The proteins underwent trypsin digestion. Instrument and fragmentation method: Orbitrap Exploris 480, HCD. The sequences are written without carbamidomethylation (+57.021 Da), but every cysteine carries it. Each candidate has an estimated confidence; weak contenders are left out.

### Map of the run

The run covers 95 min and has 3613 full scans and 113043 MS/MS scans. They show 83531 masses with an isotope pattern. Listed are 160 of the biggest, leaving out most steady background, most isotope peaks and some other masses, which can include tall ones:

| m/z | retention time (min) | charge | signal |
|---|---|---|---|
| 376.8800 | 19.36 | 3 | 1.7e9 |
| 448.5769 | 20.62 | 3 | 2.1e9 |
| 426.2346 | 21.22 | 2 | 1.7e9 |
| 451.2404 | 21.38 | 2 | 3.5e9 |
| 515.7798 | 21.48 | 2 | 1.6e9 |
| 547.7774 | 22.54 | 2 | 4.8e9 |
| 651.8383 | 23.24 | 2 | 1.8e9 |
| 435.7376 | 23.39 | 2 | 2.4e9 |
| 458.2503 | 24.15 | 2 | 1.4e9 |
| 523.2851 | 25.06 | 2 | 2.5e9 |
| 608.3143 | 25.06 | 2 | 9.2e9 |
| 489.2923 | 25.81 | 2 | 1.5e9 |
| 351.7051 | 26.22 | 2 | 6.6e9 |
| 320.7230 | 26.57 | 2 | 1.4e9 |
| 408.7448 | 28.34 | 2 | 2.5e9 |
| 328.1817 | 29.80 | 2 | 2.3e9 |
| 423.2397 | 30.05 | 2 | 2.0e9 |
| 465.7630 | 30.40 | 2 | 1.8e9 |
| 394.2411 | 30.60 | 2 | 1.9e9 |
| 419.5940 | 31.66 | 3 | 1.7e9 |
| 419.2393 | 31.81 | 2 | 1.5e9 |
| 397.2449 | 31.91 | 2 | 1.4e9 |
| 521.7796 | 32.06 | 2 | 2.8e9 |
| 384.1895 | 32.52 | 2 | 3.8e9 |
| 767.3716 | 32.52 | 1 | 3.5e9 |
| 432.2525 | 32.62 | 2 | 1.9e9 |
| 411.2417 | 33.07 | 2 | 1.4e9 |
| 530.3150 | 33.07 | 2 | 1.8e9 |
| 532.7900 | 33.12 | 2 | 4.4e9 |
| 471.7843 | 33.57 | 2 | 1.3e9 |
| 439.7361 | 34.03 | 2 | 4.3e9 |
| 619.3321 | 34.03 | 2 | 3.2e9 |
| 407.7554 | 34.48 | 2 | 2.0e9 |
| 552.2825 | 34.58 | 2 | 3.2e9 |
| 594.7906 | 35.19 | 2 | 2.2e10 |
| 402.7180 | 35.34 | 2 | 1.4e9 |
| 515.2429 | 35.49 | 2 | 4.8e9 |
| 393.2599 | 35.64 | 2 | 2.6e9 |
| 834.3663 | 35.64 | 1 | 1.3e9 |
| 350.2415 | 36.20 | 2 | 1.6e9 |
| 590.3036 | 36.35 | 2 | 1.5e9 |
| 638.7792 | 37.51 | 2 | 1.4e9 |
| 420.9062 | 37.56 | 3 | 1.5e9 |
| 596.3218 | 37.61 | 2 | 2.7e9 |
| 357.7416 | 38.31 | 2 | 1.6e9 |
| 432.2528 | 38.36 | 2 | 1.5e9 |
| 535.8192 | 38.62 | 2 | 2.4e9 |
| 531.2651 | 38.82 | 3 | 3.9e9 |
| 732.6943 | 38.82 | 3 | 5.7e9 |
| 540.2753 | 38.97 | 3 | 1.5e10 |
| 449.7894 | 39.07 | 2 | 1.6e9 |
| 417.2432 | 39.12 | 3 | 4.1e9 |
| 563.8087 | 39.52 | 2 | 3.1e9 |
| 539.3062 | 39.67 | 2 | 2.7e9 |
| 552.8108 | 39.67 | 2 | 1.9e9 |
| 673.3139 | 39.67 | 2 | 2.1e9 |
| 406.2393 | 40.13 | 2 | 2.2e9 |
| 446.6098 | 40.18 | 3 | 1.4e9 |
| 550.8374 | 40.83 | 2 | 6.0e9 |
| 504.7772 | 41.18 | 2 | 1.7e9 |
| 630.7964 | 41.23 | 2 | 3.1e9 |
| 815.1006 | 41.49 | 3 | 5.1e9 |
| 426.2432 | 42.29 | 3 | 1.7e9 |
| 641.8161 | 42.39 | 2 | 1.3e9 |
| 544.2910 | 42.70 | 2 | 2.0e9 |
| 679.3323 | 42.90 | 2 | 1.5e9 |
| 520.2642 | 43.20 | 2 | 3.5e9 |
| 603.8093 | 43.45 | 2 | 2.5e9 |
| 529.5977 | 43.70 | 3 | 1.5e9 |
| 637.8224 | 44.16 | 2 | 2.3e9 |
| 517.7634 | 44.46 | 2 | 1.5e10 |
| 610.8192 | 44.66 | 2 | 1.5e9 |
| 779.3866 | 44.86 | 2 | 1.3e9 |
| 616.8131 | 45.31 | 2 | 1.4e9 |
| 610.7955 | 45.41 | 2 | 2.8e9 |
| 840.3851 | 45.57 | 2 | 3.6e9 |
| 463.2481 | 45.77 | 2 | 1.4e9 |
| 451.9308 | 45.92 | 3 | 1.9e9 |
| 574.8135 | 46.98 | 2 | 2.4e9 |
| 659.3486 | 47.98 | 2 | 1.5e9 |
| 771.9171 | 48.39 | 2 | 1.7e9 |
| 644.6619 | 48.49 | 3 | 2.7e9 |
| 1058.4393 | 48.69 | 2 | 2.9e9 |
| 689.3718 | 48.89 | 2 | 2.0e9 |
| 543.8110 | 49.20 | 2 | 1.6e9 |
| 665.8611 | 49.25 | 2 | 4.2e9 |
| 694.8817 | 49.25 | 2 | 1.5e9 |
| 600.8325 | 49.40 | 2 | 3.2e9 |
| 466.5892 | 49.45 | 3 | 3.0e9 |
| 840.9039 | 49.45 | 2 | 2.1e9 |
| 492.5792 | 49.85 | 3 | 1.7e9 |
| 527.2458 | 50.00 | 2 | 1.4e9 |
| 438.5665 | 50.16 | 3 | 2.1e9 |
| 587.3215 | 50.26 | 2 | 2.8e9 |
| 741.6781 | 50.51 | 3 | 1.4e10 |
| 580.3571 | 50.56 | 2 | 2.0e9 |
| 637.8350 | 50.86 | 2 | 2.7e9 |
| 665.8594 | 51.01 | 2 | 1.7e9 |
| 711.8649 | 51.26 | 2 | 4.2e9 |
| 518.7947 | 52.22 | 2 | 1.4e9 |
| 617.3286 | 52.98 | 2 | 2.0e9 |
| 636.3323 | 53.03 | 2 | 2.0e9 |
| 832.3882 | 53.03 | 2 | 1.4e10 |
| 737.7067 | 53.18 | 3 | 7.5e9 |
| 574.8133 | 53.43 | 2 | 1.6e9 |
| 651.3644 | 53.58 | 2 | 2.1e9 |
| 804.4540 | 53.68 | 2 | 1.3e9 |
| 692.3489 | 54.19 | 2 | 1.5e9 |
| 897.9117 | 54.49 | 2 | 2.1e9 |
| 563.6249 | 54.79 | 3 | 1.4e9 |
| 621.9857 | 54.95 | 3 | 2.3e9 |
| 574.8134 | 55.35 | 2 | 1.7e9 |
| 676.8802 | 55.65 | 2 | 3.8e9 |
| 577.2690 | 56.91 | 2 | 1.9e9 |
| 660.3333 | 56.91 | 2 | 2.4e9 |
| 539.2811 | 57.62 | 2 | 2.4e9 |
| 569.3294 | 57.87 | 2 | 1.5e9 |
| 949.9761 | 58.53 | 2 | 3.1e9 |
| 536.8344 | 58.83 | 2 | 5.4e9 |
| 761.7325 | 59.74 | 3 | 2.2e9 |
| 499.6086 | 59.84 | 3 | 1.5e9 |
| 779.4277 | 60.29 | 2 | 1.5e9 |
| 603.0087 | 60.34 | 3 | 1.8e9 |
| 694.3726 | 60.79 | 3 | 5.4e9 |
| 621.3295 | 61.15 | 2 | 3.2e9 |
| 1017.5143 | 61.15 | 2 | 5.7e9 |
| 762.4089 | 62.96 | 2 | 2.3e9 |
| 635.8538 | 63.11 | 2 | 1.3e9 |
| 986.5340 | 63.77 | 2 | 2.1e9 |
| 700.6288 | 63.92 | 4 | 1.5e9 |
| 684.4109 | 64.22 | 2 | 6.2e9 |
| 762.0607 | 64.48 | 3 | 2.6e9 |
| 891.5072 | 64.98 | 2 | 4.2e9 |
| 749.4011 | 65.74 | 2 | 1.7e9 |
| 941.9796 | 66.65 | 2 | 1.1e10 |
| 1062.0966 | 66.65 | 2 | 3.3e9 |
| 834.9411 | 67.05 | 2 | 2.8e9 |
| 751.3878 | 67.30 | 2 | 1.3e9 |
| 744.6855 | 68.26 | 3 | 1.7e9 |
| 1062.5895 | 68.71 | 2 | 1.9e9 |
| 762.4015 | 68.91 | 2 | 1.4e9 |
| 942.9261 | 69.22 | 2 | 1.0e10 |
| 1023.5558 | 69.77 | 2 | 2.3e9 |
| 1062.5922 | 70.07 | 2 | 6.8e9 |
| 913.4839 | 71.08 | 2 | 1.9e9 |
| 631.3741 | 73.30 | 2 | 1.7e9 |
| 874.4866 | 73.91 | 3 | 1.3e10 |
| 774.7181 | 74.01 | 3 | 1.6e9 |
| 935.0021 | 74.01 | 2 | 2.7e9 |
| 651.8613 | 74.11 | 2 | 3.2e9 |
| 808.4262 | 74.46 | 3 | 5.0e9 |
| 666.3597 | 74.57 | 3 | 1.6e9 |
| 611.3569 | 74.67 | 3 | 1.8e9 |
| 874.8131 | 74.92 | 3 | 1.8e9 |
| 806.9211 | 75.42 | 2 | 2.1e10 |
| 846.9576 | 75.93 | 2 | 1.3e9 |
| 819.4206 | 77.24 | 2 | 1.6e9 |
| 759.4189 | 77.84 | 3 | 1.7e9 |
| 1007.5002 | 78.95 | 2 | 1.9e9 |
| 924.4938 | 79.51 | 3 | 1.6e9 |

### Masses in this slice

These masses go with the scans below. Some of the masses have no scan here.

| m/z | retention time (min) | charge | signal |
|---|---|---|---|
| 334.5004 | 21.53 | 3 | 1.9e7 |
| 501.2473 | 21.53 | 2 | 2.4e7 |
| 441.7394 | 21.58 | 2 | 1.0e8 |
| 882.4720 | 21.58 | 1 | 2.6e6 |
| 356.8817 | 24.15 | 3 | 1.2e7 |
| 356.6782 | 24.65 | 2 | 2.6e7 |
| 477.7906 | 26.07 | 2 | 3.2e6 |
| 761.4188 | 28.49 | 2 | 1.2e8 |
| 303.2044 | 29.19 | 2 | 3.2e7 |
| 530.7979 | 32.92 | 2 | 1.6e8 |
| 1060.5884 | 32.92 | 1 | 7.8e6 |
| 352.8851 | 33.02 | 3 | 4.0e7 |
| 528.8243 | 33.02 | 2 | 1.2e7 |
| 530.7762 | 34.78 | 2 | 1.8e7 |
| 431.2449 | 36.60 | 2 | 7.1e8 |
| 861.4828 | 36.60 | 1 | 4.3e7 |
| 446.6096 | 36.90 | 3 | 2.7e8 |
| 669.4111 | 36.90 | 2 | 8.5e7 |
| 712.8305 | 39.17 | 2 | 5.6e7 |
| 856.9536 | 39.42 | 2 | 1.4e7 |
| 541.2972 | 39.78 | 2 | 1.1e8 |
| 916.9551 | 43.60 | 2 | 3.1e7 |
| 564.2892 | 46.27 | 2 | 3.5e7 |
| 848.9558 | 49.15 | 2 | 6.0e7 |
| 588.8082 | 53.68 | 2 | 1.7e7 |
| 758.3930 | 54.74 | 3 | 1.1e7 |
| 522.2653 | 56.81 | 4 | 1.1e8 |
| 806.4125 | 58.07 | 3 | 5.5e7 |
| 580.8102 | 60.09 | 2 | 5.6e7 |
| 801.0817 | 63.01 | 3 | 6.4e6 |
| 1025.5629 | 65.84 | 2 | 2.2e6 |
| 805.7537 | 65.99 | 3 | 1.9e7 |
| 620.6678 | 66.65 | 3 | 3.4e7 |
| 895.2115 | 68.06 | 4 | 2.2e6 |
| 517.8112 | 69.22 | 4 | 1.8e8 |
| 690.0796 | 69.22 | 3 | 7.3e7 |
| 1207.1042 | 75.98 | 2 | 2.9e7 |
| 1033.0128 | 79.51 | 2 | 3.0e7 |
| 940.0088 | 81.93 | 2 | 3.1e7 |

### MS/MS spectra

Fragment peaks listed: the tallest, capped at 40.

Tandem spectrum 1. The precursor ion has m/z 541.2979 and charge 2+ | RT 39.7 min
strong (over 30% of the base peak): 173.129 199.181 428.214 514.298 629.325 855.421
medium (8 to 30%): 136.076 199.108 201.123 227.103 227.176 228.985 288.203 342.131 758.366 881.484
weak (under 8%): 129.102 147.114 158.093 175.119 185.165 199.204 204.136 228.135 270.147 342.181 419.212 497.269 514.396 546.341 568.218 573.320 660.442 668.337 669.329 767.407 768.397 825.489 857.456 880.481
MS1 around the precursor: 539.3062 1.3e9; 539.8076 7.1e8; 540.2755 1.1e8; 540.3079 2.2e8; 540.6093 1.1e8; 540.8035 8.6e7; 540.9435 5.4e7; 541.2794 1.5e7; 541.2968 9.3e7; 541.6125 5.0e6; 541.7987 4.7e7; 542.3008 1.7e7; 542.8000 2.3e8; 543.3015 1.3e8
Matched peaks: 175.119 -> y1; 288.203 -> y2; 514.298 -> y4; 629.325 -> y5; 758.366 -> y6; 855.421 -> y7; 428.214 -> y7(2+); 227.176 -> b2; 158.093 -> y1-NH3; 497.269 -> y4-NH3; 419.212 -> y7-H2O(2+); 199.181 -> a2; 199.108 -> internal PE-CO; 227.103 -> internal PE; 342.131 -> internal PED
Best candidate: LIPEDPELR, 0.95

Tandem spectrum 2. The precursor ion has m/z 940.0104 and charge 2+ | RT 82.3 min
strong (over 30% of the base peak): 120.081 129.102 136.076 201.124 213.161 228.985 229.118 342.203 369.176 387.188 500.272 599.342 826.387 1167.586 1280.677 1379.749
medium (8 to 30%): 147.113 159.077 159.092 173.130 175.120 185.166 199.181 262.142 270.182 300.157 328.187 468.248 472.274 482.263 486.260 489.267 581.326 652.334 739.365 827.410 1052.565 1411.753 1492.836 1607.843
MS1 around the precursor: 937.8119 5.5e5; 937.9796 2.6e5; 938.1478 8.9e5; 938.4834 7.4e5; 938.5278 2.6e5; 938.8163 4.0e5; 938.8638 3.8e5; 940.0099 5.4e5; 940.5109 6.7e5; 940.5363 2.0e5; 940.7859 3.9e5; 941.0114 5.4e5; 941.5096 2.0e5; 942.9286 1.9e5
Matched peaks: nothing assigned
Best candidate: none found

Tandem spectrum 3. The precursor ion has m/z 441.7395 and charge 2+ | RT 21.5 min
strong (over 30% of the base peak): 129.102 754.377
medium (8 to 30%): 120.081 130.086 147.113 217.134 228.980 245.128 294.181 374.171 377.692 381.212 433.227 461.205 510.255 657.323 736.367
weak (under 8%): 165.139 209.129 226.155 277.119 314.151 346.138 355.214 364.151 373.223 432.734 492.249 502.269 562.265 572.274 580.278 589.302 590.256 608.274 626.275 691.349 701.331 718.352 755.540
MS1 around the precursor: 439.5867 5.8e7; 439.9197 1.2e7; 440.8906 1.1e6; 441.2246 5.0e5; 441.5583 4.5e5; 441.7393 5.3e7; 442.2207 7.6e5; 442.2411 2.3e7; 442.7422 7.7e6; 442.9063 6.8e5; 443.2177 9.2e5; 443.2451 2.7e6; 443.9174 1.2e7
Matched peaks: 147.113 -> y1; 294.181 -> y2; 381.212 -> y3; 510.255 -> y4; 657.323 -> y5; 754.377 -> y6; 377.692 -> y6(2+); 226.155 -> b2; 373.223 -> b3; 502.269 -> b4; 589.302 -> b5; 736.367 -> b6; 129.102 -> y1-H2O; 130.086 -> y1-NH3; 492.249 -> y4-H2O; 209.129 -> b2-NH3; 355.214 -> b3-H2O; 572.274 -> b5-NH3; 718.352 -> b6-H2O; 432.734 -> precursor-H2O(2+); 433.227 -> precursor-NH3(2+); 217.134 -> internal PF-CO; 245.128 -> internal PF; 277.119 -> internal FE; 346.138 -> internal FES-H2O; 364.151 -> internal FES; 374.171 -> internal PFE; 461.205 -> internal PFES; 608.274 -> internal PFESF; 120.081 -> imm F
Best candidate: KPFESFK, 0.99

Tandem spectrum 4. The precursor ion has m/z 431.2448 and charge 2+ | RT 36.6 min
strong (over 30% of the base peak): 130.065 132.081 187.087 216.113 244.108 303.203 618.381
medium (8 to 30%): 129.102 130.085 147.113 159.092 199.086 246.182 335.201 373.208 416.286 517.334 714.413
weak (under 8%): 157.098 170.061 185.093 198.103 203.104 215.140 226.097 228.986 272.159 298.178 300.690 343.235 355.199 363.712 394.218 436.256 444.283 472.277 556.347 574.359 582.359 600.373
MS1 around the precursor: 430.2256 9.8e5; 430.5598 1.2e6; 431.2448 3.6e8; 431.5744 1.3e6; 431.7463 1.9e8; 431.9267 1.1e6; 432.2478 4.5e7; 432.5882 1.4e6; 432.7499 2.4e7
Matched peaks: 147.113 -> y1; 246.182 -> y2; 303.203 -> y3; 416.286 -> y4; 517.334 -> y5; 618.381 -> y6; 244.108 -> b2; 129.102 -> y1-H2O; 130.085 -> y1-NH3; 600.373 -> y6-H2O; 300.690 -> y6-H2O(2+); 394.218 -> y7-NH3(2+); 226.097 -> b2-H2O; 216.113 -> a2; 157.098 -> internal GV; 185.093 -> internal TT-H2O; 203.104 -> internal TT; 215.140 -> internal TL; 272.159 -> internal TLG; 373.208 -> internal TTLG; 159.092 -> imm W
Best candidate: GWTTLGVK, 0.99

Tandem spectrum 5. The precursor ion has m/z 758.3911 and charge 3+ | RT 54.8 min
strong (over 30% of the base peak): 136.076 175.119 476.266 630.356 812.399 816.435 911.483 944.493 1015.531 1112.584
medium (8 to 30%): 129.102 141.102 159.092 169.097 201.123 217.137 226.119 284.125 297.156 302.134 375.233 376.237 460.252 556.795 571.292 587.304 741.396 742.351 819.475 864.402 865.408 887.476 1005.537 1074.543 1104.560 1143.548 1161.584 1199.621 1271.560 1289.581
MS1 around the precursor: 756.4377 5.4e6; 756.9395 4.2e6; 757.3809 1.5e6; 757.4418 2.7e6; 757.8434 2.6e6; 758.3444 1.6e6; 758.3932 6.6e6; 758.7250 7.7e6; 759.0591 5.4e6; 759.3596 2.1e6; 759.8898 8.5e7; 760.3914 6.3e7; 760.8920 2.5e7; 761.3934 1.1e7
Matched peaks: nothing assigned
Best candidate: no peptide assigned

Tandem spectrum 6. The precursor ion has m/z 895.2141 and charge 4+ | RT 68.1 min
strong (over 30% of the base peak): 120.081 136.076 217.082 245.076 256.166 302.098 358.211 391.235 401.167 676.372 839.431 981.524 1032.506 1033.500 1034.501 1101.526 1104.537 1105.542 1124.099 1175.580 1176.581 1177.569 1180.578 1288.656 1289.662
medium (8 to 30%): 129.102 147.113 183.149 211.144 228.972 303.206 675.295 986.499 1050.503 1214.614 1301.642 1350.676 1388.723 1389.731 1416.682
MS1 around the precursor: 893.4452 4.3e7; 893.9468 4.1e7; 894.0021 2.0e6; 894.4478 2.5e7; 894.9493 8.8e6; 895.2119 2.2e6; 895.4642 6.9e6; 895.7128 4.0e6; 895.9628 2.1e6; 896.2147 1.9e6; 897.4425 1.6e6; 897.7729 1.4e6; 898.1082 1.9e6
Matched peaks: 147.113 -> y1; 303.206 -> y3; 981.524 -> y19(2+); 1124.099 -> y22(2+); 256.166 -> b3; 129.102 -> y1-H2O; 136.076 -> imm Y
Best candidate: AALVEDAVVGTM(ox)ASPSTPGTAYVLAHHVLGEVN(deam)GVK, 0.50; alternatively other, 0.50

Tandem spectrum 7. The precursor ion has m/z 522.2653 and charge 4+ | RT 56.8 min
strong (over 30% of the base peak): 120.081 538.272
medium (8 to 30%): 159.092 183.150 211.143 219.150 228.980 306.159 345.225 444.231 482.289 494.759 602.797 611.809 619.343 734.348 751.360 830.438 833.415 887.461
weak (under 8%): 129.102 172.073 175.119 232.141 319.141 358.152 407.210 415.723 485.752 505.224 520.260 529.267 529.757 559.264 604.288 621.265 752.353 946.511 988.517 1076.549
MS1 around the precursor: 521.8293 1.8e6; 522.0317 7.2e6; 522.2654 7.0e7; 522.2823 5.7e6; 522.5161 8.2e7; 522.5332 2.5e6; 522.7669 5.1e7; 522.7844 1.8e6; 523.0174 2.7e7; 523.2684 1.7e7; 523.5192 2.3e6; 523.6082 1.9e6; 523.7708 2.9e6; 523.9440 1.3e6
Matched peaks: nothing assigned
Best candidate: unknown

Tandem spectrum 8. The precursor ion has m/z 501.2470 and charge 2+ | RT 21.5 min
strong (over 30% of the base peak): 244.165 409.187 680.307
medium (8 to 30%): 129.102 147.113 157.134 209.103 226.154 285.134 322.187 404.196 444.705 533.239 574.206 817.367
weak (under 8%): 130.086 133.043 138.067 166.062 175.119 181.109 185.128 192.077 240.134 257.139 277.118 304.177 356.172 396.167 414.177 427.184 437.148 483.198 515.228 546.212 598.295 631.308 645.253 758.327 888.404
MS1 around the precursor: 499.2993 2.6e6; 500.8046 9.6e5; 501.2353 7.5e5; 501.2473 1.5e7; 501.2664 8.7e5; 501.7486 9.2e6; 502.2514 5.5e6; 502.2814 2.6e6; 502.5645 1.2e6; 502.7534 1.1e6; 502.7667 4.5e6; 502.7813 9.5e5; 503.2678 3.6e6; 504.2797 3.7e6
Matched peaks: 147.113 -> y1; 244.165 -> y2; 404.196 -> y3; 533.239 -> y4; 680.307 -> y5; 817.367 -> y6; 409.187 -> y6(2+); 888.404 -> y7; 444.705 -> y7(2+); 185.128 -> b2; 322.187 -> b3; 598.295 -> b5; 758.327 -> b6; 129.102 -> y1-H2O; 130.086 -> y1-NH3; 226.154 -> y2-H2O; 515.228 -> y4-H2O; 304.177 -> b3-H2O; 157.134 -> a2; 181.109 -> internal AH-CO; 209.103 -> internal AH; 257.139 -> internal HF-CO; 277.118 -> internal FE; 285.134 -> internal HF; 356.172 -> internal AHF; 396.167 -> internal HFE-H2O; 414.177 -> internal HFE; 437.148 -> internal FEC; 574.206 -> internal HFEC; 133.043 -> imm C(cam)
Best candidate: LAHFECPK, 0.99

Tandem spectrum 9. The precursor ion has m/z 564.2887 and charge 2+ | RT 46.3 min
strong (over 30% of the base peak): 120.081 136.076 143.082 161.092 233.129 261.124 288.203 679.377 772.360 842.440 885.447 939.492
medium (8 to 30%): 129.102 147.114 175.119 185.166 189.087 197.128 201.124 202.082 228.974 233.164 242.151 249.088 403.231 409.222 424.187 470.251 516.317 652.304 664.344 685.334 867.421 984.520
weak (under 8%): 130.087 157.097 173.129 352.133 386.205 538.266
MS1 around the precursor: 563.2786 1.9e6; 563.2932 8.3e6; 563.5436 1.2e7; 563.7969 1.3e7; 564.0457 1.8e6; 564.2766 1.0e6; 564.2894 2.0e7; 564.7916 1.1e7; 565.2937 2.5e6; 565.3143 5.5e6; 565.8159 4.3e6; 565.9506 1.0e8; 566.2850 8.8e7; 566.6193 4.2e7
Matched peaks: 175.119 -> y1; 288.203 -> y2; 403.231 -> y3; 516.317 -> y4; 679.377 -> y5; 842.440 -> y6; 939.492 -> y7; 470.251 -> y7(2+); 189.087 -> b2; 386.205 -> y3-NH3; 161.092 -> a2; 233.129 -> internal PY-CO; 261.124 -> internal PY; 424.187 -> internal PYY; 136.076 -> imm Y
Best candidate: TSPYYIDLR, 0.99

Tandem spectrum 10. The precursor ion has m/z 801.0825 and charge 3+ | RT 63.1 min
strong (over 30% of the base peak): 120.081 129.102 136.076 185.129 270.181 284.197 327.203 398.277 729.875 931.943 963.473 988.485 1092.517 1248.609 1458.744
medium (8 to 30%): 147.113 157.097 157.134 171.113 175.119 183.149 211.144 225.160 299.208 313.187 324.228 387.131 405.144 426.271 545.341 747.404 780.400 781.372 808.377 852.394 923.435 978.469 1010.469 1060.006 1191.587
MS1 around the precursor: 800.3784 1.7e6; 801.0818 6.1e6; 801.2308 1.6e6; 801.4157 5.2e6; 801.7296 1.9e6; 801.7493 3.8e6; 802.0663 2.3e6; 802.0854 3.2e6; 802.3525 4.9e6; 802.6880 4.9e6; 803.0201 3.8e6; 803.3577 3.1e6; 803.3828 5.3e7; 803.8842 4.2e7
Matched peaks: 175.119 -> y1; 545.341 -> y4; 747.404 -> y6; 963.473 -> y8; 1092.517 -> y9; 1191.587 -> y10; 1248.609 -> y11; 1458.744 -> y13; 729.875 -> y13(2+); 780.400 -> y14(2+); 931.943 -> y17(2+); 988.485 -> y18(2+); 157.097 -> b2; 270.181 -> b3; 327.203 -> b4; 426.271 -> b5; 923.435 -> y17-NH3(2+); 129.102 -> a2; 299.208 -> a4; 398.277 -> a5; 171.113 -> internal LG; 183.149 -> internal PL-CO; 211.144 -> internal PL; 405.144 -> internal DGMT
Best candidate: GVLGVIDGMTPLGVESESDIKER, 0.99

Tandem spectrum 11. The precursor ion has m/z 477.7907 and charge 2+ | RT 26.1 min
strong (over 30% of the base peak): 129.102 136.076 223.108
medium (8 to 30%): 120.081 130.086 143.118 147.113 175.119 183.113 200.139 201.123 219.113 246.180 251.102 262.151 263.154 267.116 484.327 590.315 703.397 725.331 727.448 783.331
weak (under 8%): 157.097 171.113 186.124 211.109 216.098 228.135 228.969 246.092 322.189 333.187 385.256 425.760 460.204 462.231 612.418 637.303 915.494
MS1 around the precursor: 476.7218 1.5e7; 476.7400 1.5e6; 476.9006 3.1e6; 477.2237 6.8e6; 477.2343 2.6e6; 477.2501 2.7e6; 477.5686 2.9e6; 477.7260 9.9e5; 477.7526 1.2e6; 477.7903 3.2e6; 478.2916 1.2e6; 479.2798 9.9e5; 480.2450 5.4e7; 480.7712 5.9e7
Matched peaks: 175.119 -> y1; 385.256 -> y3; 484.327 -> y4; 612.418 -> y5; 727.448 -> y6; 228.135 -> b2; 211.109 -> b2-NH3; 200.139 -> a2
Best candidate: NLDKVIPR, 0.90

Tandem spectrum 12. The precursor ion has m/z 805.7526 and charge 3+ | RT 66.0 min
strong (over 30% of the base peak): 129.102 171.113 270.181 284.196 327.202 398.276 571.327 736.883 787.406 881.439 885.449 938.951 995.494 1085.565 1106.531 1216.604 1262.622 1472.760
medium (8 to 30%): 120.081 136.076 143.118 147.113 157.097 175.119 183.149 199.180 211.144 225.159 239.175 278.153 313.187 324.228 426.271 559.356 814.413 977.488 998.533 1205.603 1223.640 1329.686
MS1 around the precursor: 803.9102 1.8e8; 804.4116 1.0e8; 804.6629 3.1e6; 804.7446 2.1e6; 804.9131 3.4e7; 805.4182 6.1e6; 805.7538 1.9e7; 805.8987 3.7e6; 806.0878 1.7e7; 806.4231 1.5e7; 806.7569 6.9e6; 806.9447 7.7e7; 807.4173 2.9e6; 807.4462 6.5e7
Against scan 10, this peptide measures about 14.01 Da heavier. Recurring here: that scan's b2, b3, b4, b5 and y1. Shifted by that mass: scan 10's y4 to 559.356, y8 to 977.488, y9 to 1106.531, y10 to 1205.603, y11 to 1262.622.
Matched peaks: 175.119 -> y1; 559.356 -> y4; 977.488 -> y8; 1106.531 -> y9; 1205.603 -> y10; 1262.622 -> y11; 1472.760 -> y13; 736.883 -> y13(2+); 787.406 -> y14(2+); 881.439 -> y16(2+); 938.951 -> y17(2+); 995.494 -> y18(2+); 157.097 -> b2; 270.181 -> b3; 327.202 -> b4; 426.271 -> b5; 129.102 -> a2; 398.276 -> a5; 143.118 -> internal LG-CO; 171.113 -> internal LG; 183.149 -> internal PL-CO; 211.144 -> internal PL
Best candidate: GVLGVIDGMTPLGVESESDIK(me)ER, 0.65; alternatively GVLGVIDGMTPLGVESESDIKE(me)R, 0.20; alternatively other, 0.15
The peaks do not settle the modification site.

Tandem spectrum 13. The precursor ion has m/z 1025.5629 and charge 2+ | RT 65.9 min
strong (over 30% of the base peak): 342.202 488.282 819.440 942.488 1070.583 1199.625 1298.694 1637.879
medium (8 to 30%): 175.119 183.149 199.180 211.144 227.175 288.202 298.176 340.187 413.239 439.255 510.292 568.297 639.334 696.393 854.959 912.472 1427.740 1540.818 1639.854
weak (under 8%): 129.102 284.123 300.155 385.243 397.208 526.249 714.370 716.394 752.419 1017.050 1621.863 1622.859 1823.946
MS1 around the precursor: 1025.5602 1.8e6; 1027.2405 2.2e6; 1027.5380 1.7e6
Matched peaks: 175.119 -> y1; 288.202 -> y2; 488.282 -> y4; 716.394 -> y6; 942.488 -> y8; 1070.583 -> y9; 1199.625 -> y10; 1298.694 -> y11; 1427.740 -> y12; 714.370 -> y12(2+); 1540.818 -> y13; 1637.879 -> y14; 819.440 -> y14(2+); 854.959 -> y15(2+); 1823.946 -> y16; 912.472 -> y16(2+); 227.175 -> b2; 342.202 -> b3; 413.239 -> b4; 510.292 -> b5; 752.419 -> b7; 199.180 -> a2; 385.243 -> a4; 1017.050 -> precursor-NH3(2+); 183.149 -> internal PL-CO; 211.144 -> internal PL; 284.123 -> internal DAP; 300.155 -> internal IDA; 340.187 -> internal PLE; 397.208 -> internal IDAP; 439.255 -> internal PLEV; 526.249 -> internal PELDA; 568.297 -> internal PLEVE; 696.393 -> internal PLEVEK
Best candidate: LIDAPLEVEKPELDAEIR, 0.90

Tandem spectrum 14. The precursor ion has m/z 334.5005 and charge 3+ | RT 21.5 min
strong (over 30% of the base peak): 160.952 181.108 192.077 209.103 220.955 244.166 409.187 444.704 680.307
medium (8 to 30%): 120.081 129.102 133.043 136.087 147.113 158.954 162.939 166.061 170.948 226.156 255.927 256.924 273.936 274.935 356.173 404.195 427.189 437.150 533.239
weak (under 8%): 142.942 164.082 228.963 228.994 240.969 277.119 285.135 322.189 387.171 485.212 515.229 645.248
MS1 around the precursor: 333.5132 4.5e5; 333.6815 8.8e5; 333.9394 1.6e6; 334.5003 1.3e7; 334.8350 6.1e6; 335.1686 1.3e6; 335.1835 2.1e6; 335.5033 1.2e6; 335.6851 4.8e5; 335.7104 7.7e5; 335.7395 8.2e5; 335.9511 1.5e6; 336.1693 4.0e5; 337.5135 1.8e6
The same neutral mass as scan 8, at another charge and at about the same time. The peaks in common include that scan's b3, y1, y2, y3, y4, y5, y6(2+) and y7(2+).
Matched peaks: 147.113 -> y1; 244.166 -> y2; 404.195 -> y3; 533.239 -> y4; 680.307 -> y5; 409.187 -> y6(2+); 444.704 -> y7(2+); 322.189 -> b3; 129.102 -> y1-H2O; 226.156 -> y2-H2O; 387.171 -> y3-NH3; 515.229 -> y4-H2O; 181.108 -> internal AH-CO; 209.103 -> internal AH; 277.119 -> internal FE; 285.135 -> internal HF; 356.173 -> internal AHF; 437.150 -> internal FEC; 485.212 -> internal AHFE; 120.081 -> imm F; 133.043 -> imm C(cam)
Best candidate: LAHFECPK, 0.99

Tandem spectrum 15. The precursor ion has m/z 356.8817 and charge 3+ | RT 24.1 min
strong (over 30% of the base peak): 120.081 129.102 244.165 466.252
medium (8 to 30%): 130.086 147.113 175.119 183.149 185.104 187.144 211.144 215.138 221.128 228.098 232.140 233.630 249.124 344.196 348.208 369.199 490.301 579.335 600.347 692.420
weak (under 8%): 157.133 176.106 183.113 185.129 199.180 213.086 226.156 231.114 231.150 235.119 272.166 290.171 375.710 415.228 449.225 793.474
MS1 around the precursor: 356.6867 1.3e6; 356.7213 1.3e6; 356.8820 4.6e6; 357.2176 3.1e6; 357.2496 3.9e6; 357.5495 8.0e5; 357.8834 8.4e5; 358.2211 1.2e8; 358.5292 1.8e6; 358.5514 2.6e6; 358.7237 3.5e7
Matched peaks: 175.119 -> y1; 232.140 -> y2; 369.199 -> y3; 185.104 -> y3(2+); 466.252 -> y4; 233.630 -> y4(2+); 579.335 -> y5; 290.171 -> y5(2+); 692.420 -> y6; 793.474 -> y7; 490.301 -> b4; 449.225 -> y4-NH3; 183.149 -> internal LP-CO; 187.144 -> internal TL-CO; 211.144 -> internal LP; 215.138 -> internal TL; 221.128 -> internal FT-CO; 231.114 -> internal FT-H2O; 235.119 -> internal PH; 249.124 -> internal FT; 120.081 -> imm F
Best candidate: KFTLLPHGR, 0.99

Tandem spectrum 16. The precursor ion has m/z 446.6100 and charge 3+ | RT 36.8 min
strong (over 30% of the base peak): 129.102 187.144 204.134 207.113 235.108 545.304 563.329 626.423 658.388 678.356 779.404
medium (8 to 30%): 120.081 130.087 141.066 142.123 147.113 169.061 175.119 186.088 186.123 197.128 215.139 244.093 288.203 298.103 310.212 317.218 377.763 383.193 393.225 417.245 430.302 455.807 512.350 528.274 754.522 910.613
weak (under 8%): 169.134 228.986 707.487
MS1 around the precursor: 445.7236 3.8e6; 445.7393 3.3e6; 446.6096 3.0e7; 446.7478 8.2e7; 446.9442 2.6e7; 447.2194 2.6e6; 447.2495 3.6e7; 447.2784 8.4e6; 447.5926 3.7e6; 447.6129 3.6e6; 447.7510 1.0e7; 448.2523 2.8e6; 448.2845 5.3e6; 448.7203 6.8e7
Matched peaks: 147.113 -> y1; 204.134 -> y2; 317.218 -> y3; 430.302 -> y4; 626.423 -> y6; 754.522 -> y7; 377.763 -> y7(2+); 910.613 -> y9; 455.807 -> y9(2+); 512.350 -> y10(2+); 186.088 -> b2; 129.102 -> y1-H2O; 130.087 -> y1-NH3; 186.123 -> y2-H2O; 169.061 -> b2-NH3; 298.103 -> b3-NH3; 310.212 -> internal PVL
Best candidate: ANELGVKPVLIGK, 0.99

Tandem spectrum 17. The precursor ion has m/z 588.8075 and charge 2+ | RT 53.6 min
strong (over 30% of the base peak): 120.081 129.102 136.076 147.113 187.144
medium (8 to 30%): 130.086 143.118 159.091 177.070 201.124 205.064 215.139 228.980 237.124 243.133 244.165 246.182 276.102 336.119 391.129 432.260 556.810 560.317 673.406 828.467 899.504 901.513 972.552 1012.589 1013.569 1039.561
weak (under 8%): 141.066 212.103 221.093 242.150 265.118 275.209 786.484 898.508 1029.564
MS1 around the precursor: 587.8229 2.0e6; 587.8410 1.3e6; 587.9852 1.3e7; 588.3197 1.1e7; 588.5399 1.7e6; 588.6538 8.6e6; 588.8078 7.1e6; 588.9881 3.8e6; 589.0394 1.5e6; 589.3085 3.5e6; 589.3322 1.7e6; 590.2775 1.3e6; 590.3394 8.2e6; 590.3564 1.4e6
Matched peaks: 147.113 -> y1; 246.182 -> y2; 432.260 -> y3; 560.317 -> y4; 673.406 -> y5; 786.484 -> y6; 901.513 -> y7; 972.552 -> y8; 1029.564 -> y9; 205.064 -> b2; 276.102 -> b3; 391.129 -> b4; 129.102 -> y1-H2O; 130.086 -> y1-NH3; 141.066 -> b2-CH4SO; 212.103 -> b3-CH4SO; 177.070 -> a2; 556.810 -> precursor-CH4SO(2+); 159.091 -> imm W
Best candidate: M(ox)GAN(deam)IIQWVK, 0.99

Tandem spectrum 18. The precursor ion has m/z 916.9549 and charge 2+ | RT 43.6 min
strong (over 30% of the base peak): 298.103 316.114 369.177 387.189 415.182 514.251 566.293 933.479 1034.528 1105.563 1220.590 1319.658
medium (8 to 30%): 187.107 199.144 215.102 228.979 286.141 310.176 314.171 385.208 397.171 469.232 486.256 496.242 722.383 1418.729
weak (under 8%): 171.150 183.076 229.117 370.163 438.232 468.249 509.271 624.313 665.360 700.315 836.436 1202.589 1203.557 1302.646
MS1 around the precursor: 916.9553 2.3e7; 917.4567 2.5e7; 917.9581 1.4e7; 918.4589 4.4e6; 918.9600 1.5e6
Matched peaks: 310.176 -> y2; 438.232 -> y3; 509.271 -> y4; 566.293 -> y5; 665.360 -> y6; 722.383 -> y7; 933.479 -> y9; 1034.528 -> y10; 1105.563 -> y11; 1220.590 -> y12; 1319.658 -> y13; 1418.729 -> y14; 316.114 -> b3; 415.182 -> b4; 514.251 -> b5; 1202.589 -> y12-H2O; 1203.557 -> y12-NH3; 183.076 -> b2-H2O; 298.103 -> b3-H2O; 397.171 -> b4-H2O; 496.242 -> b5-H2O; 387.189 -> a4; 486.256 -> a5; 171.150 -> internal VV-CO; 187.107 -> internal DV-CO; 199.144 -> internal VV; 215.102 -> internal DV; 286.141 -> internal ADV; 314.171 -> internal DVV; 385.208 -> internal ADVV
Best candidate: EADVVVDATPNGVGAQYK, 0.99

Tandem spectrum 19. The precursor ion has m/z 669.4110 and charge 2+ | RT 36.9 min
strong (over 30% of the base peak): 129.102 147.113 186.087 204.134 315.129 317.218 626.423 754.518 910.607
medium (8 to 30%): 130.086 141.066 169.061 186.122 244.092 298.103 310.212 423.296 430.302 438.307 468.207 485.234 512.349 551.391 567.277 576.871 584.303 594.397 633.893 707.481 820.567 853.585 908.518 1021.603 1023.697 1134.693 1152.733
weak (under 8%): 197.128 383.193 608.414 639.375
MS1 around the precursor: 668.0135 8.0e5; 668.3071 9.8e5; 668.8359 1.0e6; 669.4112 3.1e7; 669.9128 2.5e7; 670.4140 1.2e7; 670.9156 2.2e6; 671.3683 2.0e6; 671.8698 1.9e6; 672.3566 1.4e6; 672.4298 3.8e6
The same neutral mass as scan 16, in a different charge state and at about the same time. Shared peaks include scan 16's y1, y2, y3, y4, y6, y7, y9 and y10(2+).
Matched peaks: 147.113 -> y1; 204.134 -> y2; 317.218 -> y3; 430.302 -> y4; 626.423 -> y6; 754.518 -> y7; 853.585 -> y8; 910.607 -> y9; 1023.697 -> y10; 512.349 -> y10(2+); 1152.733 -> y11; 576.871 -> y11(2+); 633.893 -> y12(2+); 186.087 -> b2; 315.129 -> b3; 485.234 -> b5; 584.303 -> b6; 908.518 -> b9; 1021.603 -> b10; 1134.693 -> b11; 129.102 -> y1-H2O; 130.086 -> y1-NH3; 186.122 -> y2-H2O; 169.061 -> b2-NH3; 298.103 -> b3-NH3; 468.207 -> b5-NH3; 567.277 -> b6-NH3; 197.128 -> internal PV; 244.092 -> internal NE; 310.212 -> internal PVL; 423.296 -> internal PVLI; 438.307 -> internal KPVL
Best candidate: ANELGVKPVLIGK, 0.99

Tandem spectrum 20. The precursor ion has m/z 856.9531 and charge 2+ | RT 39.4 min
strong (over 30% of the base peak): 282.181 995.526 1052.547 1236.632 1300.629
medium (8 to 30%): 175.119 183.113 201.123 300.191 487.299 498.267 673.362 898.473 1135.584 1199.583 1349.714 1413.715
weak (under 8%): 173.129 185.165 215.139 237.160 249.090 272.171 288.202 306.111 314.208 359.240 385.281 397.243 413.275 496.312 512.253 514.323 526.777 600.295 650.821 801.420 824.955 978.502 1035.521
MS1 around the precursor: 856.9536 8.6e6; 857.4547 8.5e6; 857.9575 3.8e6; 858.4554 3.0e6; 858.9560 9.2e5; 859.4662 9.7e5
Matched peaks: 175.119 -> y1; 288.202 -> y2; 359.240 -> y3; 487.299 -> y4; 673.362 -> y6; 801.420 -> y7; 898.473 -> y8; 995.526 -> y9; 498.267 -> y9(2+); 1052.547 -> y10; 526.777 -> y10(2+); 1199.583 -> y11; 600.295 -> y11(2+); 1300.629 -> y12; 650.821 -> y12(2+); 1413.715 -> y13; 201.123 -> b2; 300.191 -> b3; 413.275 -> b4; 514.323 -> b5; 978.502 -> y9-NH3; 1035.521 -> y10-NH3; 1135.584 -> y11-CH4SO; 1236.632 -> y12-CH4SO; 1349.714 -> y13-CH4SO; 183.113 -> b2-H2O; 282.181 -> b3-H2O; 496.312 -> b5-H2O; 173.129 -> a2; 385.281 -> a4; 824.955 -> precursor-CH4SO(2+); 215.139 -> internal IT; 249.090 -> internal TM(ox); 306.111 -> internal TM(ox)G; 314.208 -> internal TVI
Best candidate: VTVITM(ox)GPPQGEQALR, 0.99

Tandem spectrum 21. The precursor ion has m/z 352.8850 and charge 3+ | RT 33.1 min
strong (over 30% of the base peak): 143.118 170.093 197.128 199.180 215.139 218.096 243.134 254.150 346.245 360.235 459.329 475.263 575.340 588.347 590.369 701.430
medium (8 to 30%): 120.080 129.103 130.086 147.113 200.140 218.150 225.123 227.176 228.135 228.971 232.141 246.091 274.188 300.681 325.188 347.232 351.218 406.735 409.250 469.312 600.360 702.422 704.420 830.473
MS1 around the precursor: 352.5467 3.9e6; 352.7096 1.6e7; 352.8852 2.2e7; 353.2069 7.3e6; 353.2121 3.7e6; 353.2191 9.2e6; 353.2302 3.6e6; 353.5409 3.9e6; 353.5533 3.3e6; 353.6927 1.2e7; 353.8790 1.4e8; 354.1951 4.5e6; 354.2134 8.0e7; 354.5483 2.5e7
Matched peaks: 147.113 -> y1; 588.347 -> y5; 701.430 -> y6; 351.218 -> y6(2+); 830.473 -> y7; 227.176 -> b2; 129.103 -> y1-H2O; 130.086 -> y1-NH3; 406.735 -> y7-H2O(2+); 199.180 -> a2
Best candidate: LIEIVDARK, 0.95

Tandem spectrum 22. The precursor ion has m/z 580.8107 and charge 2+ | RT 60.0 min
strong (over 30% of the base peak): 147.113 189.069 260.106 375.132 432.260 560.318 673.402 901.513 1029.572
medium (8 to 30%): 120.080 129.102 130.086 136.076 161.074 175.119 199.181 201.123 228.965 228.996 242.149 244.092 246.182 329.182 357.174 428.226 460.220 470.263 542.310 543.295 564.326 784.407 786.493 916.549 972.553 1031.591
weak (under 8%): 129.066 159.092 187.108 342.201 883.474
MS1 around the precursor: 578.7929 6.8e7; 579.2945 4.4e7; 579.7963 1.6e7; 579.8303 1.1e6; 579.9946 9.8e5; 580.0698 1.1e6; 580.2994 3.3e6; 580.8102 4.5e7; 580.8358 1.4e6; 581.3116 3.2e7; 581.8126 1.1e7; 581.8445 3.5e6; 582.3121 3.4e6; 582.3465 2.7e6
Against scan 17, this peptide measures about 15.99 Da lighter. Shared peaks include that scan's y2, y3, y4, y5, y6, y7, y8 and y9. Moved by the same mass: that scan's b2 to 189.069, b3 to 260.106, b4 to 375.132.
Matched peaks: 147.113 -> y1; 246.182 -> y2; 432.260 -> y3; 560.318 -> y4; 673.402 -> y5; 786.493 -> y6; 901.513 -> y7; 972.553 -> y8; 1029.572 -> y9; 189.069 -> b2; 260.106 -> b3; 375.132 -> b4; 129.102 -> y1-H2O; 130.086 -> y1-NH3; 542.310 -> y4-H2O; 543.295 -> y4-NH3; 161.074 -> a2; 129.066 -> internal GA; 242.149 -> internal IQ; 244.092 -> internal GAN(deam); 342.201 -> internal N(deam)II; 357.174 -> internal GAN(deam)I; 428.226 -> internal IQW; 470.263 -> internal N(deam)IIQ; 159.092 -> imm W
Best candidate: MGAN(deam)IIQWVK, 0.99

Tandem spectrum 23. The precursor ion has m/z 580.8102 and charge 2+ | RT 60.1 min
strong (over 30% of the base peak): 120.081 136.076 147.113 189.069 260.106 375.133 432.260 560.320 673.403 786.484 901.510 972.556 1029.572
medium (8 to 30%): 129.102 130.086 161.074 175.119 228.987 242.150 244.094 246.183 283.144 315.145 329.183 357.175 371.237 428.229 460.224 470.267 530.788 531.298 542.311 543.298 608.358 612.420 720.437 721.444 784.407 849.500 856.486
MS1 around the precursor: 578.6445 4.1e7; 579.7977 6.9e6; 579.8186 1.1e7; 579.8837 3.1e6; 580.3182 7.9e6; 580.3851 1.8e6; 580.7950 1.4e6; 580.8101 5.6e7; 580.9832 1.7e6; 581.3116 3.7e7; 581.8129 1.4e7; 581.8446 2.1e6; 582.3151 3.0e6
The same precursor as scan 22 and at about the same time. The peaks in common include that scan's y2, y3, y4, y5, y6, y7, y8 and y9.
Matched peaks: 147.113 -> y1; 246.183 -> y2; 432.260 -> y3; 560.320 -> y4; 673.403 -> y5; 786.484 -> y6; 901.510 -> y7; 972.556 -> y8; 1029.572 -> y9; 189.069 -> b2; 260.106 -> b3; 375.133 -> b4; 129.102 -> y1-H2O; 130.086 -> y1-NH3; 542.311 -> y4-H2O; 543.298 -> y4-NH3; 161.074 -> a2; 242.150 -> internal IQ; 244.094 -> internal GAN(deam); 315.145 -> internal QW; 357.175 -> internal GAN(deam)I; 428.229 -> internal IQW
Best candidate: MGAN(deam)IIQWVK, 0.99

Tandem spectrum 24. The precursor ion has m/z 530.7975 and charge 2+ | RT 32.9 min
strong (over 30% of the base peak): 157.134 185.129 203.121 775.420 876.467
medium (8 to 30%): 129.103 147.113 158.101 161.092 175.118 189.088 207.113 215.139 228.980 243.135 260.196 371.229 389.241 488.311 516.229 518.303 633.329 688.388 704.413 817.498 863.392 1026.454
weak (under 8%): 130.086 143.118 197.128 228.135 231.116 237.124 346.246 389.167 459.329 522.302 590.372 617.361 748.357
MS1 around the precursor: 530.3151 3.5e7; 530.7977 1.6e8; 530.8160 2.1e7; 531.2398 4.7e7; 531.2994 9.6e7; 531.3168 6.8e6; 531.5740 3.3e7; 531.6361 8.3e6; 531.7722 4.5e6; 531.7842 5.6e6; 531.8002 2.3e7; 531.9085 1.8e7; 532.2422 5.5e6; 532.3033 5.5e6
Matched peaks: 147.113 -> y1; 260.196 -> y2; 389.241 -> y3; 488.311 -> y4; 688.388 -> y6; 775.420 -> y7; 876.467 -> y8; 185.129 -> b2; 129.103 -> y1-H2O; 130.086 -> y1-NH3; 371.229 -> y3-H2O; 157.134 -> a2; 161.092 -> internal TS-CO; 189.088 -> internal TS; 197.128 -> internal LT-H2O; 215.139 -> internal LT; 243.135 -> internal EI; 389.167 -> internal TSAE
Best candidate: ALTSAEVEIK, 0.99

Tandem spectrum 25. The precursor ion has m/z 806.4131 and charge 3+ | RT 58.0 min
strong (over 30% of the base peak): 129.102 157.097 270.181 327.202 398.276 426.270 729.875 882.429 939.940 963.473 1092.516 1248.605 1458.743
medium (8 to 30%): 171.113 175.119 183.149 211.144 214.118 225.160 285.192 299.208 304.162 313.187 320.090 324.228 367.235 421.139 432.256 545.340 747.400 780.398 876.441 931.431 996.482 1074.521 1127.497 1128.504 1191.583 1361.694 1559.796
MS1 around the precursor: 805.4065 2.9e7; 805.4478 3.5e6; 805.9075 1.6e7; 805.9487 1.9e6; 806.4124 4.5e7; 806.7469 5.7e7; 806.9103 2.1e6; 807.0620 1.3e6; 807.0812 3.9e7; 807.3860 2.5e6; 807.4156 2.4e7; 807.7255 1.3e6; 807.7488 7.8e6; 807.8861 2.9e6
Relative to scan 10, this peptide measures about 15.99 Da heavier. Shared peaks include scan 10's y6, y8, y9, y10, y11, y13, y13(2+) and y14(2+). Moved by the same mass, divided by the ion's charge: that scan's y17(2+) to 939.940, y18(2+) to 996.482.
Matched peaks: 175.119 -> y1; 304.162 -> y2; 432.256 -> y3; 545.340 -> y4; 747.400 -> y6; 876.441 -> y7; 963.473 -> y8; 1092.516 -> y9; 1191.583 -> y10; 1248.605 -> y11; 1361.694 -> y12; 1458.743 -> y13; 729.875 -> y13(2+); 1559.796 -> y14; 780.398 -> y14(2+); 882.429 -> y16(2+); 939.940 -> y17(2+); 996.482 -> y18(2+); 1074.521 -> y20(2+); 157.097 -> b2; 270.181 -> b3; 327.202 -> b4; 426.270 -> b5; 931.431 -> y17-NH3(2+); 129.102 -> a2; 299.208 -> a4; 398.276 -> a5; 171.113 -> internal LG; 183.149 -> internal PL-CO; 211.144 -> internal PL; 320.090 -> internal DGM(ox); 367.235 -> internal PLGV; 421.139 -> internal DGM(ox)T
Best candidate: GVLGVIDGM(ox)TPLGVESESDIKER, 0.99

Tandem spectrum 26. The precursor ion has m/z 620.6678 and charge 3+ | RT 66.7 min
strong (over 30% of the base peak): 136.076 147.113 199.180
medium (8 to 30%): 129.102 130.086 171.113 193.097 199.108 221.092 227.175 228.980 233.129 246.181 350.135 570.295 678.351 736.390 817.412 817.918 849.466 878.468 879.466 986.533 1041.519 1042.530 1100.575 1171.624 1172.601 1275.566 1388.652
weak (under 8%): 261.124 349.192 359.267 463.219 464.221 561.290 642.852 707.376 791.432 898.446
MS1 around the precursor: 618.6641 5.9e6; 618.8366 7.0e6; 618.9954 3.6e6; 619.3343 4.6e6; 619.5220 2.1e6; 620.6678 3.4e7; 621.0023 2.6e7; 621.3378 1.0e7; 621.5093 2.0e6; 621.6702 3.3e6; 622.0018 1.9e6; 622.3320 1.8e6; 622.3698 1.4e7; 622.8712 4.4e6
Matched peaks: 147.113 -> y1; 246.181 -> y2; 359.267 -> y3; 736.390 -> y6; 849.466 -> y7; 986.533 -> y8; 1100.575 -> y9; 1171.624 -> y10; 642.852 -> y11(2+); 707.376 -> y12(2+); 817.412 -> y14(2+); 227.175 -> b2; 129.102 -> y1-H2O; 130.086 -> y1-NH3; 199.180 -> a2; 171.113 -> internal IG; 193.097 -> internal GY-CO; 221.092 -> internal GY; 350.135 -> internal GYE; 463.219 -> internal IGYE; 136.076 -> imm Y; 817.918 -> y14(2+) iso1
Best candidate: LIGYEIANHLDFDIVK, 0.99

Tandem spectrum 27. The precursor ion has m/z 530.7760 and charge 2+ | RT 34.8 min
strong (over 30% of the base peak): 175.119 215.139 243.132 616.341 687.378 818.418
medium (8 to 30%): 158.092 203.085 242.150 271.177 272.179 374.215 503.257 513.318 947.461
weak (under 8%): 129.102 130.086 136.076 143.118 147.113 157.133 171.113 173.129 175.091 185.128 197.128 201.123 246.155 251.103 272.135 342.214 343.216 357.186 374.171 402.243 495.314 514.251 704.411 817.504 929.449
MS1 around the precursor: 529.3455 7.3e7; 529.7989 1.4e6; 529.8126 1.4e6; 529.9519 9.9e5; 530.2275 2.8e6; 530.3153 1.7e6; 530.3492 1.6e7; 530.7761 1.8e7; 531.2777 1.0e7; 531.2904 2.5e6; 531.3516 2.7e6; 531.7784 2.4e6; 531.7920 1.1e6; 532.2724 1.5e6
Matched peaks: 175.119 -> y1; 246.155 -> y2; 374.215 -> y3; 503.257 -> y4; 616.341 -> y5; 687.378 -> y6; 818.418 -> y7; 947.461 -> y8; 243.132 -> b2; 374.171 -> b3; 158.092 -> y1-NH3; 357.186 -> y3-NH3; 929.449 -> y8-H2O; 215.139 -> a2; 157.133 -> internal AL-CO; 175.091 -> internal MA-CO; 185.128 -> internal AL; 203.085 -> internal MA
Best candidate: LEMALEQAR, 0.99

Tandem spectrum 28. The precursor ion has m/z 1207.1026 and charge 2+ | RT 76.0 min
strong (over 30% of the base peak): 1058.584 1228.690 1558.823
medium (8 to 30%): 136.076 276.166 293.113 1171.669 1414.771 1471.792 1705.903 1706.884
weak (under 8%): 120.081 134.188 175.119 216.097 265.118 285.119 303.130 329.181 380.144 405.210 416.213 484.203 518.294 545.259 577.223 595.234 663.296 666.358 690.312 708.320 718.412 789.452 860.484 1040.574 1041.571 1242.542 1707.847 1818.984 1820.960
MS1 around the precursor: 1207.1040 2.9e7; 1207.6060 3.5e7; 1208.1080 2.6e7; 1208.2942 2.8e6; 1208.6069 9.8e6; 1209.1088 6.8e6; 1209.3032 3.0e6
Matched peaks: 175.119 -> y1; 276.166 -> y2; 518.294 -> y4; 718.412 -> y6; 789.452 -> y7; 860.484 -> y8; 1058.584 -> y10; 1171.669 -> y11; 1228.690 -> y12; 1414.771 -> y13; 1471.792 -> y14; 1558.823 -> y15; 1705.903 -> y16; 1818.984 -> y17; 293.113 -> b2; 380.144 -> b3; 595.234 -> b5; 708.320 -> b6; 1242.542 -> b11; 1040.574 -> y10-H2O; 577.223 -> b5-H2O; 690.312 -> b6-H2O; 265.118 -> a2; 216.097 -> internal SQ; 285.119 -> internal SSQ-H2O; 303.130 -> internal SSQ; 329.181 -> internal SQL; 405.210 -> internal LFSG; 416.213 -> internal SSQL; 120.081 -> imm F; 136.076 -> imm Y; 1041.571 -> y10-H2O iso1
Best candidate: YESSQLFSGWGIPTAASIVE(me)TR, 0.50; alternatively other, 0.50

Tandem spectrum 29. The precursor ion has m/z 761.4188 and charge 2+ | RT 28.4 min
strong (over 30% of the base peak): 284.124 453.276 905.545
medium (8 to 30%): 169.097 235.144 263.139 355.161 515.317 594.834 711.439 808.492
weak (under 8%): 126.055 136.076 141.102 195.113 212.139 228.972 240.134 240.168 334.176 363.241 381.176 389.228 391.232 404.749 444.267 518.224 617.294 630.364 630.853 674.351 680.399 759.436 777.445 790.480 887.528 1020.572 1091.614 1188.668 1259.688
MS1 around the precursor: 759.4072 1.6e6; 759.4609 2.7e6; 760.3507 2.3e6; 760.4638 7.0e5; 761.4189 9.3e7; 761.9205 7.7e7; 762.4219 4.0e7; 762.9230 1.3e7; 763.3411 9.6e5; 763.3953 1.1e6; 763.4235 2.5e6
Matched peaks: 515.317 -> y4; 711.439 -> y6; 808.492 -> y7; 404.749 -> y7(2+); 905.545 -> y8; 453.276 -> y8(2+); 1020.572 -> y9; 1091.614 -> y10; 1188.668 -> y11; 594.834 -> y11(2+); 1259.688 -> y12; 263.139 -> b2; 334.176 -> b3; 617.294 -> b6; 790.480 -> y7-H2O; 887.528 -> y8-H2O; 444.267 -> y8-H2O(2+); 235.144 -> a2; 141.102 -> internal AP-CO; 169.097 -> internal AP; 195.113 -> internal PP; 240.134 -> internal APA; 240.168 -> internal PK(me); 284.124 -> internal PAD; 355.161 -> internal APAD; 381.176 -> internal PADP; 391.232 -> internal PPPV; 136.076 -> imm Y
Best candidate: VYAPADPPPVPK(me)EK, 0.60; alternatively VYAPADPPPVPKE(me)K, 0.20; alternatively VYAPADPPPVPKEK(me), 0.05
The peaks do not settle the modification site.

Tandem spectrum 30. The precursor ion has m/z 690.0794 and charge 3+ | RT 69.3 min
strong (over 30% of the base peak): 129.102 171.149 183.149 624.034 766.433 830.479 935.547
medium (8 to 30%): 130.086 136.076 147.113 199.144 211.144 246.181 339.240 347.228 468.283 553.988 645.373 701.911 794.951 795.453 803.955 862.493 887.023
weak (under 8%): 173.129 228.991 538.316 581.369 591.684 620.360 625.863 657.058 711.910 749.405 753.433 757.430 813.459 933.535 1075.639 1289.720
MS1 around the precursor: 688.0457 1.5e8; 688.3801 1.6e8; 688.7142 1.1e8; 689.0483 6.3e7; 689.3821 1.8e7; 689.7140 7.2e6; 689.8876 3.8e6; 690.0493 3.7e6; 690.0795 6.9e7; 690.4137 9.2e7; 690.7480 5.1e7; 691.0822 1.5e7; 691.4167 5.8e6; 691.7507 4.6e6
Matched peaks: 147.113 -> y1; 246.181 -> y2; 347.228 -> y3; 620.360 -> y6; 749.405 -> y7; 862.493 -> y8; 933.535 -> y9; 657.058 -> y18(3+); 129.102 -> y1-H2O; 130.086 -> y1-NH3
Best candidate: VIPLKEIVDKALETATTVK, 0.90

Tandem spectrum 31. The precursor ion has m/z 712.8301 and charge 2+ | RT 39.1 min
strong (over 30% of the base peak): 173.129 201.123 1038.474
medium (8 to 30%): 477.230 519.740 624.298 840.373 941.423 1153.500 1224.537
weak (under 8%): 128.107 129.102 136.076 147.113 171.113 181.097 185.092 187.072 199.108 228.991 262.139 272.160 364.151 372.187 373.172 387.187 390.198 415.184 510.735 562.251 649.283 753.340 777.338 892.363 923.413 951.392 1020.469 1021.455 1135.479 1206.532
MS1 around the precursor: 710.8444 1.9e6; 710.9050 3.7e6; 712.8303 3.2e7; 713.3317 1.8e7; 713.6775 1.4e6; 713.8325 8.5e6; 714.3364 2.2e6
Matched peaks: 147.113 -> y1; 262.139 -> y2; 390.198 -> y3; 477.230 -> y4; 624.298 -> y5; 753.340 -> y6; 840.373 -> y7; 941.423 -> y8; 1038.474 -> y9; 519.740 -> y9(2+); 1153.500 -> y10; 1224.537 -> y11; 201.123 -> b2; 272.160 -> b3; 387.187 -> b4; 129.102 -> y1-H2O; 372.187 -> y3-H2O; 373.172 -> y3-NH3; 923.413 -> y8-H2O; 1020.469 -> y9-H2O; 1021.455 -> y9-NH3; 510.735 -> y9-H2O(2+); 1206.532 -> y11-H2O; 173.129 -> a2; 171.113 -> internal PT-CO; 181.097 -> internal PT-H2O; 187.072 -> internal AD; 199.108 -> internal PT; 364.151 -> internal SEF; 415.184 -> internal PTSE; 562.251 -> internal PTSEF; 649.283 -> internal PTSEFS
Best candidate: SIADPTSEFSQDK, 0.99

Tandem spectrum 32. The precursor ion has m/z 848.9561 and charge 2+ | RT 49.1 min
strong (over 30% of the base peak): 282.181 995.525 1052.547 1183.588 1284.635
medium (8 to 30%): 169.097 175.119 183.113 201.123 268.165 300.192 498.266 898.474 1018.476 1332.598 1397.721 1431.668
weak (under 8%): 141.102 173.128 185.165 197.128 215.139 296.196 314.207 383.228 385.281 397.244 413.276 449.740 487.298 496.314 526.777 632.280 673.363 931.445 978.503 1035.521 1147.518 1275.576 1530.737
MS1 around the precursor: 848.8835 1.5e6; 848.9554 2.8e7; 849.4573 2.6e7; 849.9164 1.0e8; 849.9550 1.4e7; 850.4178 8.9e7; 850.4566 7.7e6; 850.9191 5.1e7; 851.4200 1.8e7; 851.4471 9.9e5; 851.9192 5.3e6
Against scan 20, this peptide measures about 15.99 Da lighter. Shared peaks include that scan's y1, y4, y6, y8, y9, y9(2+), y10 and y10(2+). Shifted by that mass: scan 20's y11 to 1183.588, y12 to 1284.635, y13 to 1397.721.
Matched peaks: 175.119 -> y1; 487.298 -> y4; 673.363 -> y6; 898.474 -> y8; 449.740 -> y8(2+); 995.525 -> y9; 498.266 -> y9(2+); 1052.547 -> y10; 526.777 -> y10(2+); 1183.588 -> y11; 1284.635 -> y12; 1397.721 -> y13; 201.123 -> b2; 300.192 -> b3; 413.276 -> b4; 978.503 -> y9-NH3; 1035.521 -> y10-NH3; 183.113 -> b2-H2O; 282.181 -> b3-H2O; 496.314 -> b5-H2O; 173.128 -> a2; 385.281 -> a4; 197.128 -> internal IT-H2O; 215.139 -> internal IT; 296.196 -> internal TVI-H2O; 314.207 -> internal TVI
Best candidate: VTVITMGPPQGEQALR, 0.99

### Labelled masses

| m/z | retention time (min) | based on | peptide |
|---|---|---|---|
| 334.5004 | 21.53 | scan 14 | LAHFECPK |
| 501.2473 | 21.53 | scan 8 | LAHFECPK |
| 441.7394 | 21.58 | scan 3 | KPFESFK |
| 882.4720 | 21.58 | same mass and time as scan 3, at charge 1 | KPFESFK |
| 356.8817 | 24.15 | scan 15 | KFTLLPHGR |
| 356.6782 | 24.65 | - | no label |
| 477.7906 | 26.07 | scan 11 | NLDKVIPR |
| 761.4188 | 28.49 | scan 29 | VYAPADPPPVPK(me)EK (site uncertain) |
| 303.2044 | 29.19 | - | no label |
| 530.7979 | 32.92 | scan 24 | ALTSAEVEIK |
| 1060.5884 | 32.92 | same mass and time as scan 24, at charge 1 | ALTSAEVEIK |
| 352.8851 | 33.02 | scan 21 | LIEIVDARK |
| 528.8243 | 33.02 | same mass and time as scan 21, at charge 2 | LIEIVDARK |
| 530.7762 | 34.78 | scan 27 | LEMALEQAR |
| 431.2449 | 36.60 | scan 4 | GWTTLGVK |
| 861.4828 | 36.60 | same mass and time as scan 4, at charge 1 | GWTTLGVK |
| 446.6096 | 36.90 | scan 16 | ANELGVKPVLIGK |
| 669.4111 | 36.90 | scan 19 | ANELGVKPVLIGK |
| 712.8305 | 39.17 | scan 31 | SIADPTSEFSQDK |
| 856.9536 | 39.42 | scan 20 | VTVITM(ox)GPPQGEQALR |
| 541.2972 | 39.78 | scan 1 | LIPEDPELR |
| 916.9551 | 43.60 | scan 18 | EADVVVDATPNGVGAQYK |
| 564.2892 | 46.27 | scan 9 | TSPYYIDLR |
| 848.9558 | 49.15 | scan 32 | VTVITMGPPQGEQALR |
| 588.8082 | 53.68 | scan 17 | M(ox)GAN(deam)IIQWVK |
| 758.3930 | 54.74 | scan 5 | no label |
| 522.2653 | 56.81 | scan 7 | no label |
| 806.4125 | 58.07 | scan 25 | GVLGVIDGM(ox)TPLGVESESDIKER |
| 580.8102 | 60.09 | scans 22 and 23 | MGAN(deam)IIQWVK |
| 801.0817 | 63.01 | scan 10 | GVLGVIDGMTPLGVESESDIKER |
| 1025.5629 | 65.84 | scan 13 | LIDAPLEVEKPELDAEIR |
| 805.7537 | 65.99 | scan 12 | GVLGVIDGMTPLGVESESDIK(me)ER (site uncertain) |
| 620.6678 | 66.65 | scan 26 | LIGYEIANHLDFDIVK |
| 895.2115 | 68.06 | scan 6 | AALVEDAVVGTM(ox)ASPSTPGTAYVLAHHVLGEVN(deam)GVK (only a guess) |
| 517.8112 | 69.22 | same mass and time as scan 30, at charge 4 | VIPLKEIVDKALETATTVK |
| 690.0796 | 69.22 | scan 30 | VIPLKEIVDKALETATTVK |
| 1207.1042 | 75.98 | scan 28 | YESSQLFSGWGIPTAASIVE(me)TR (only a guess) |
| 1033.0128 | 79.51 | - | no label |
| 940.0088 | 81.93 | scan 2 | no label |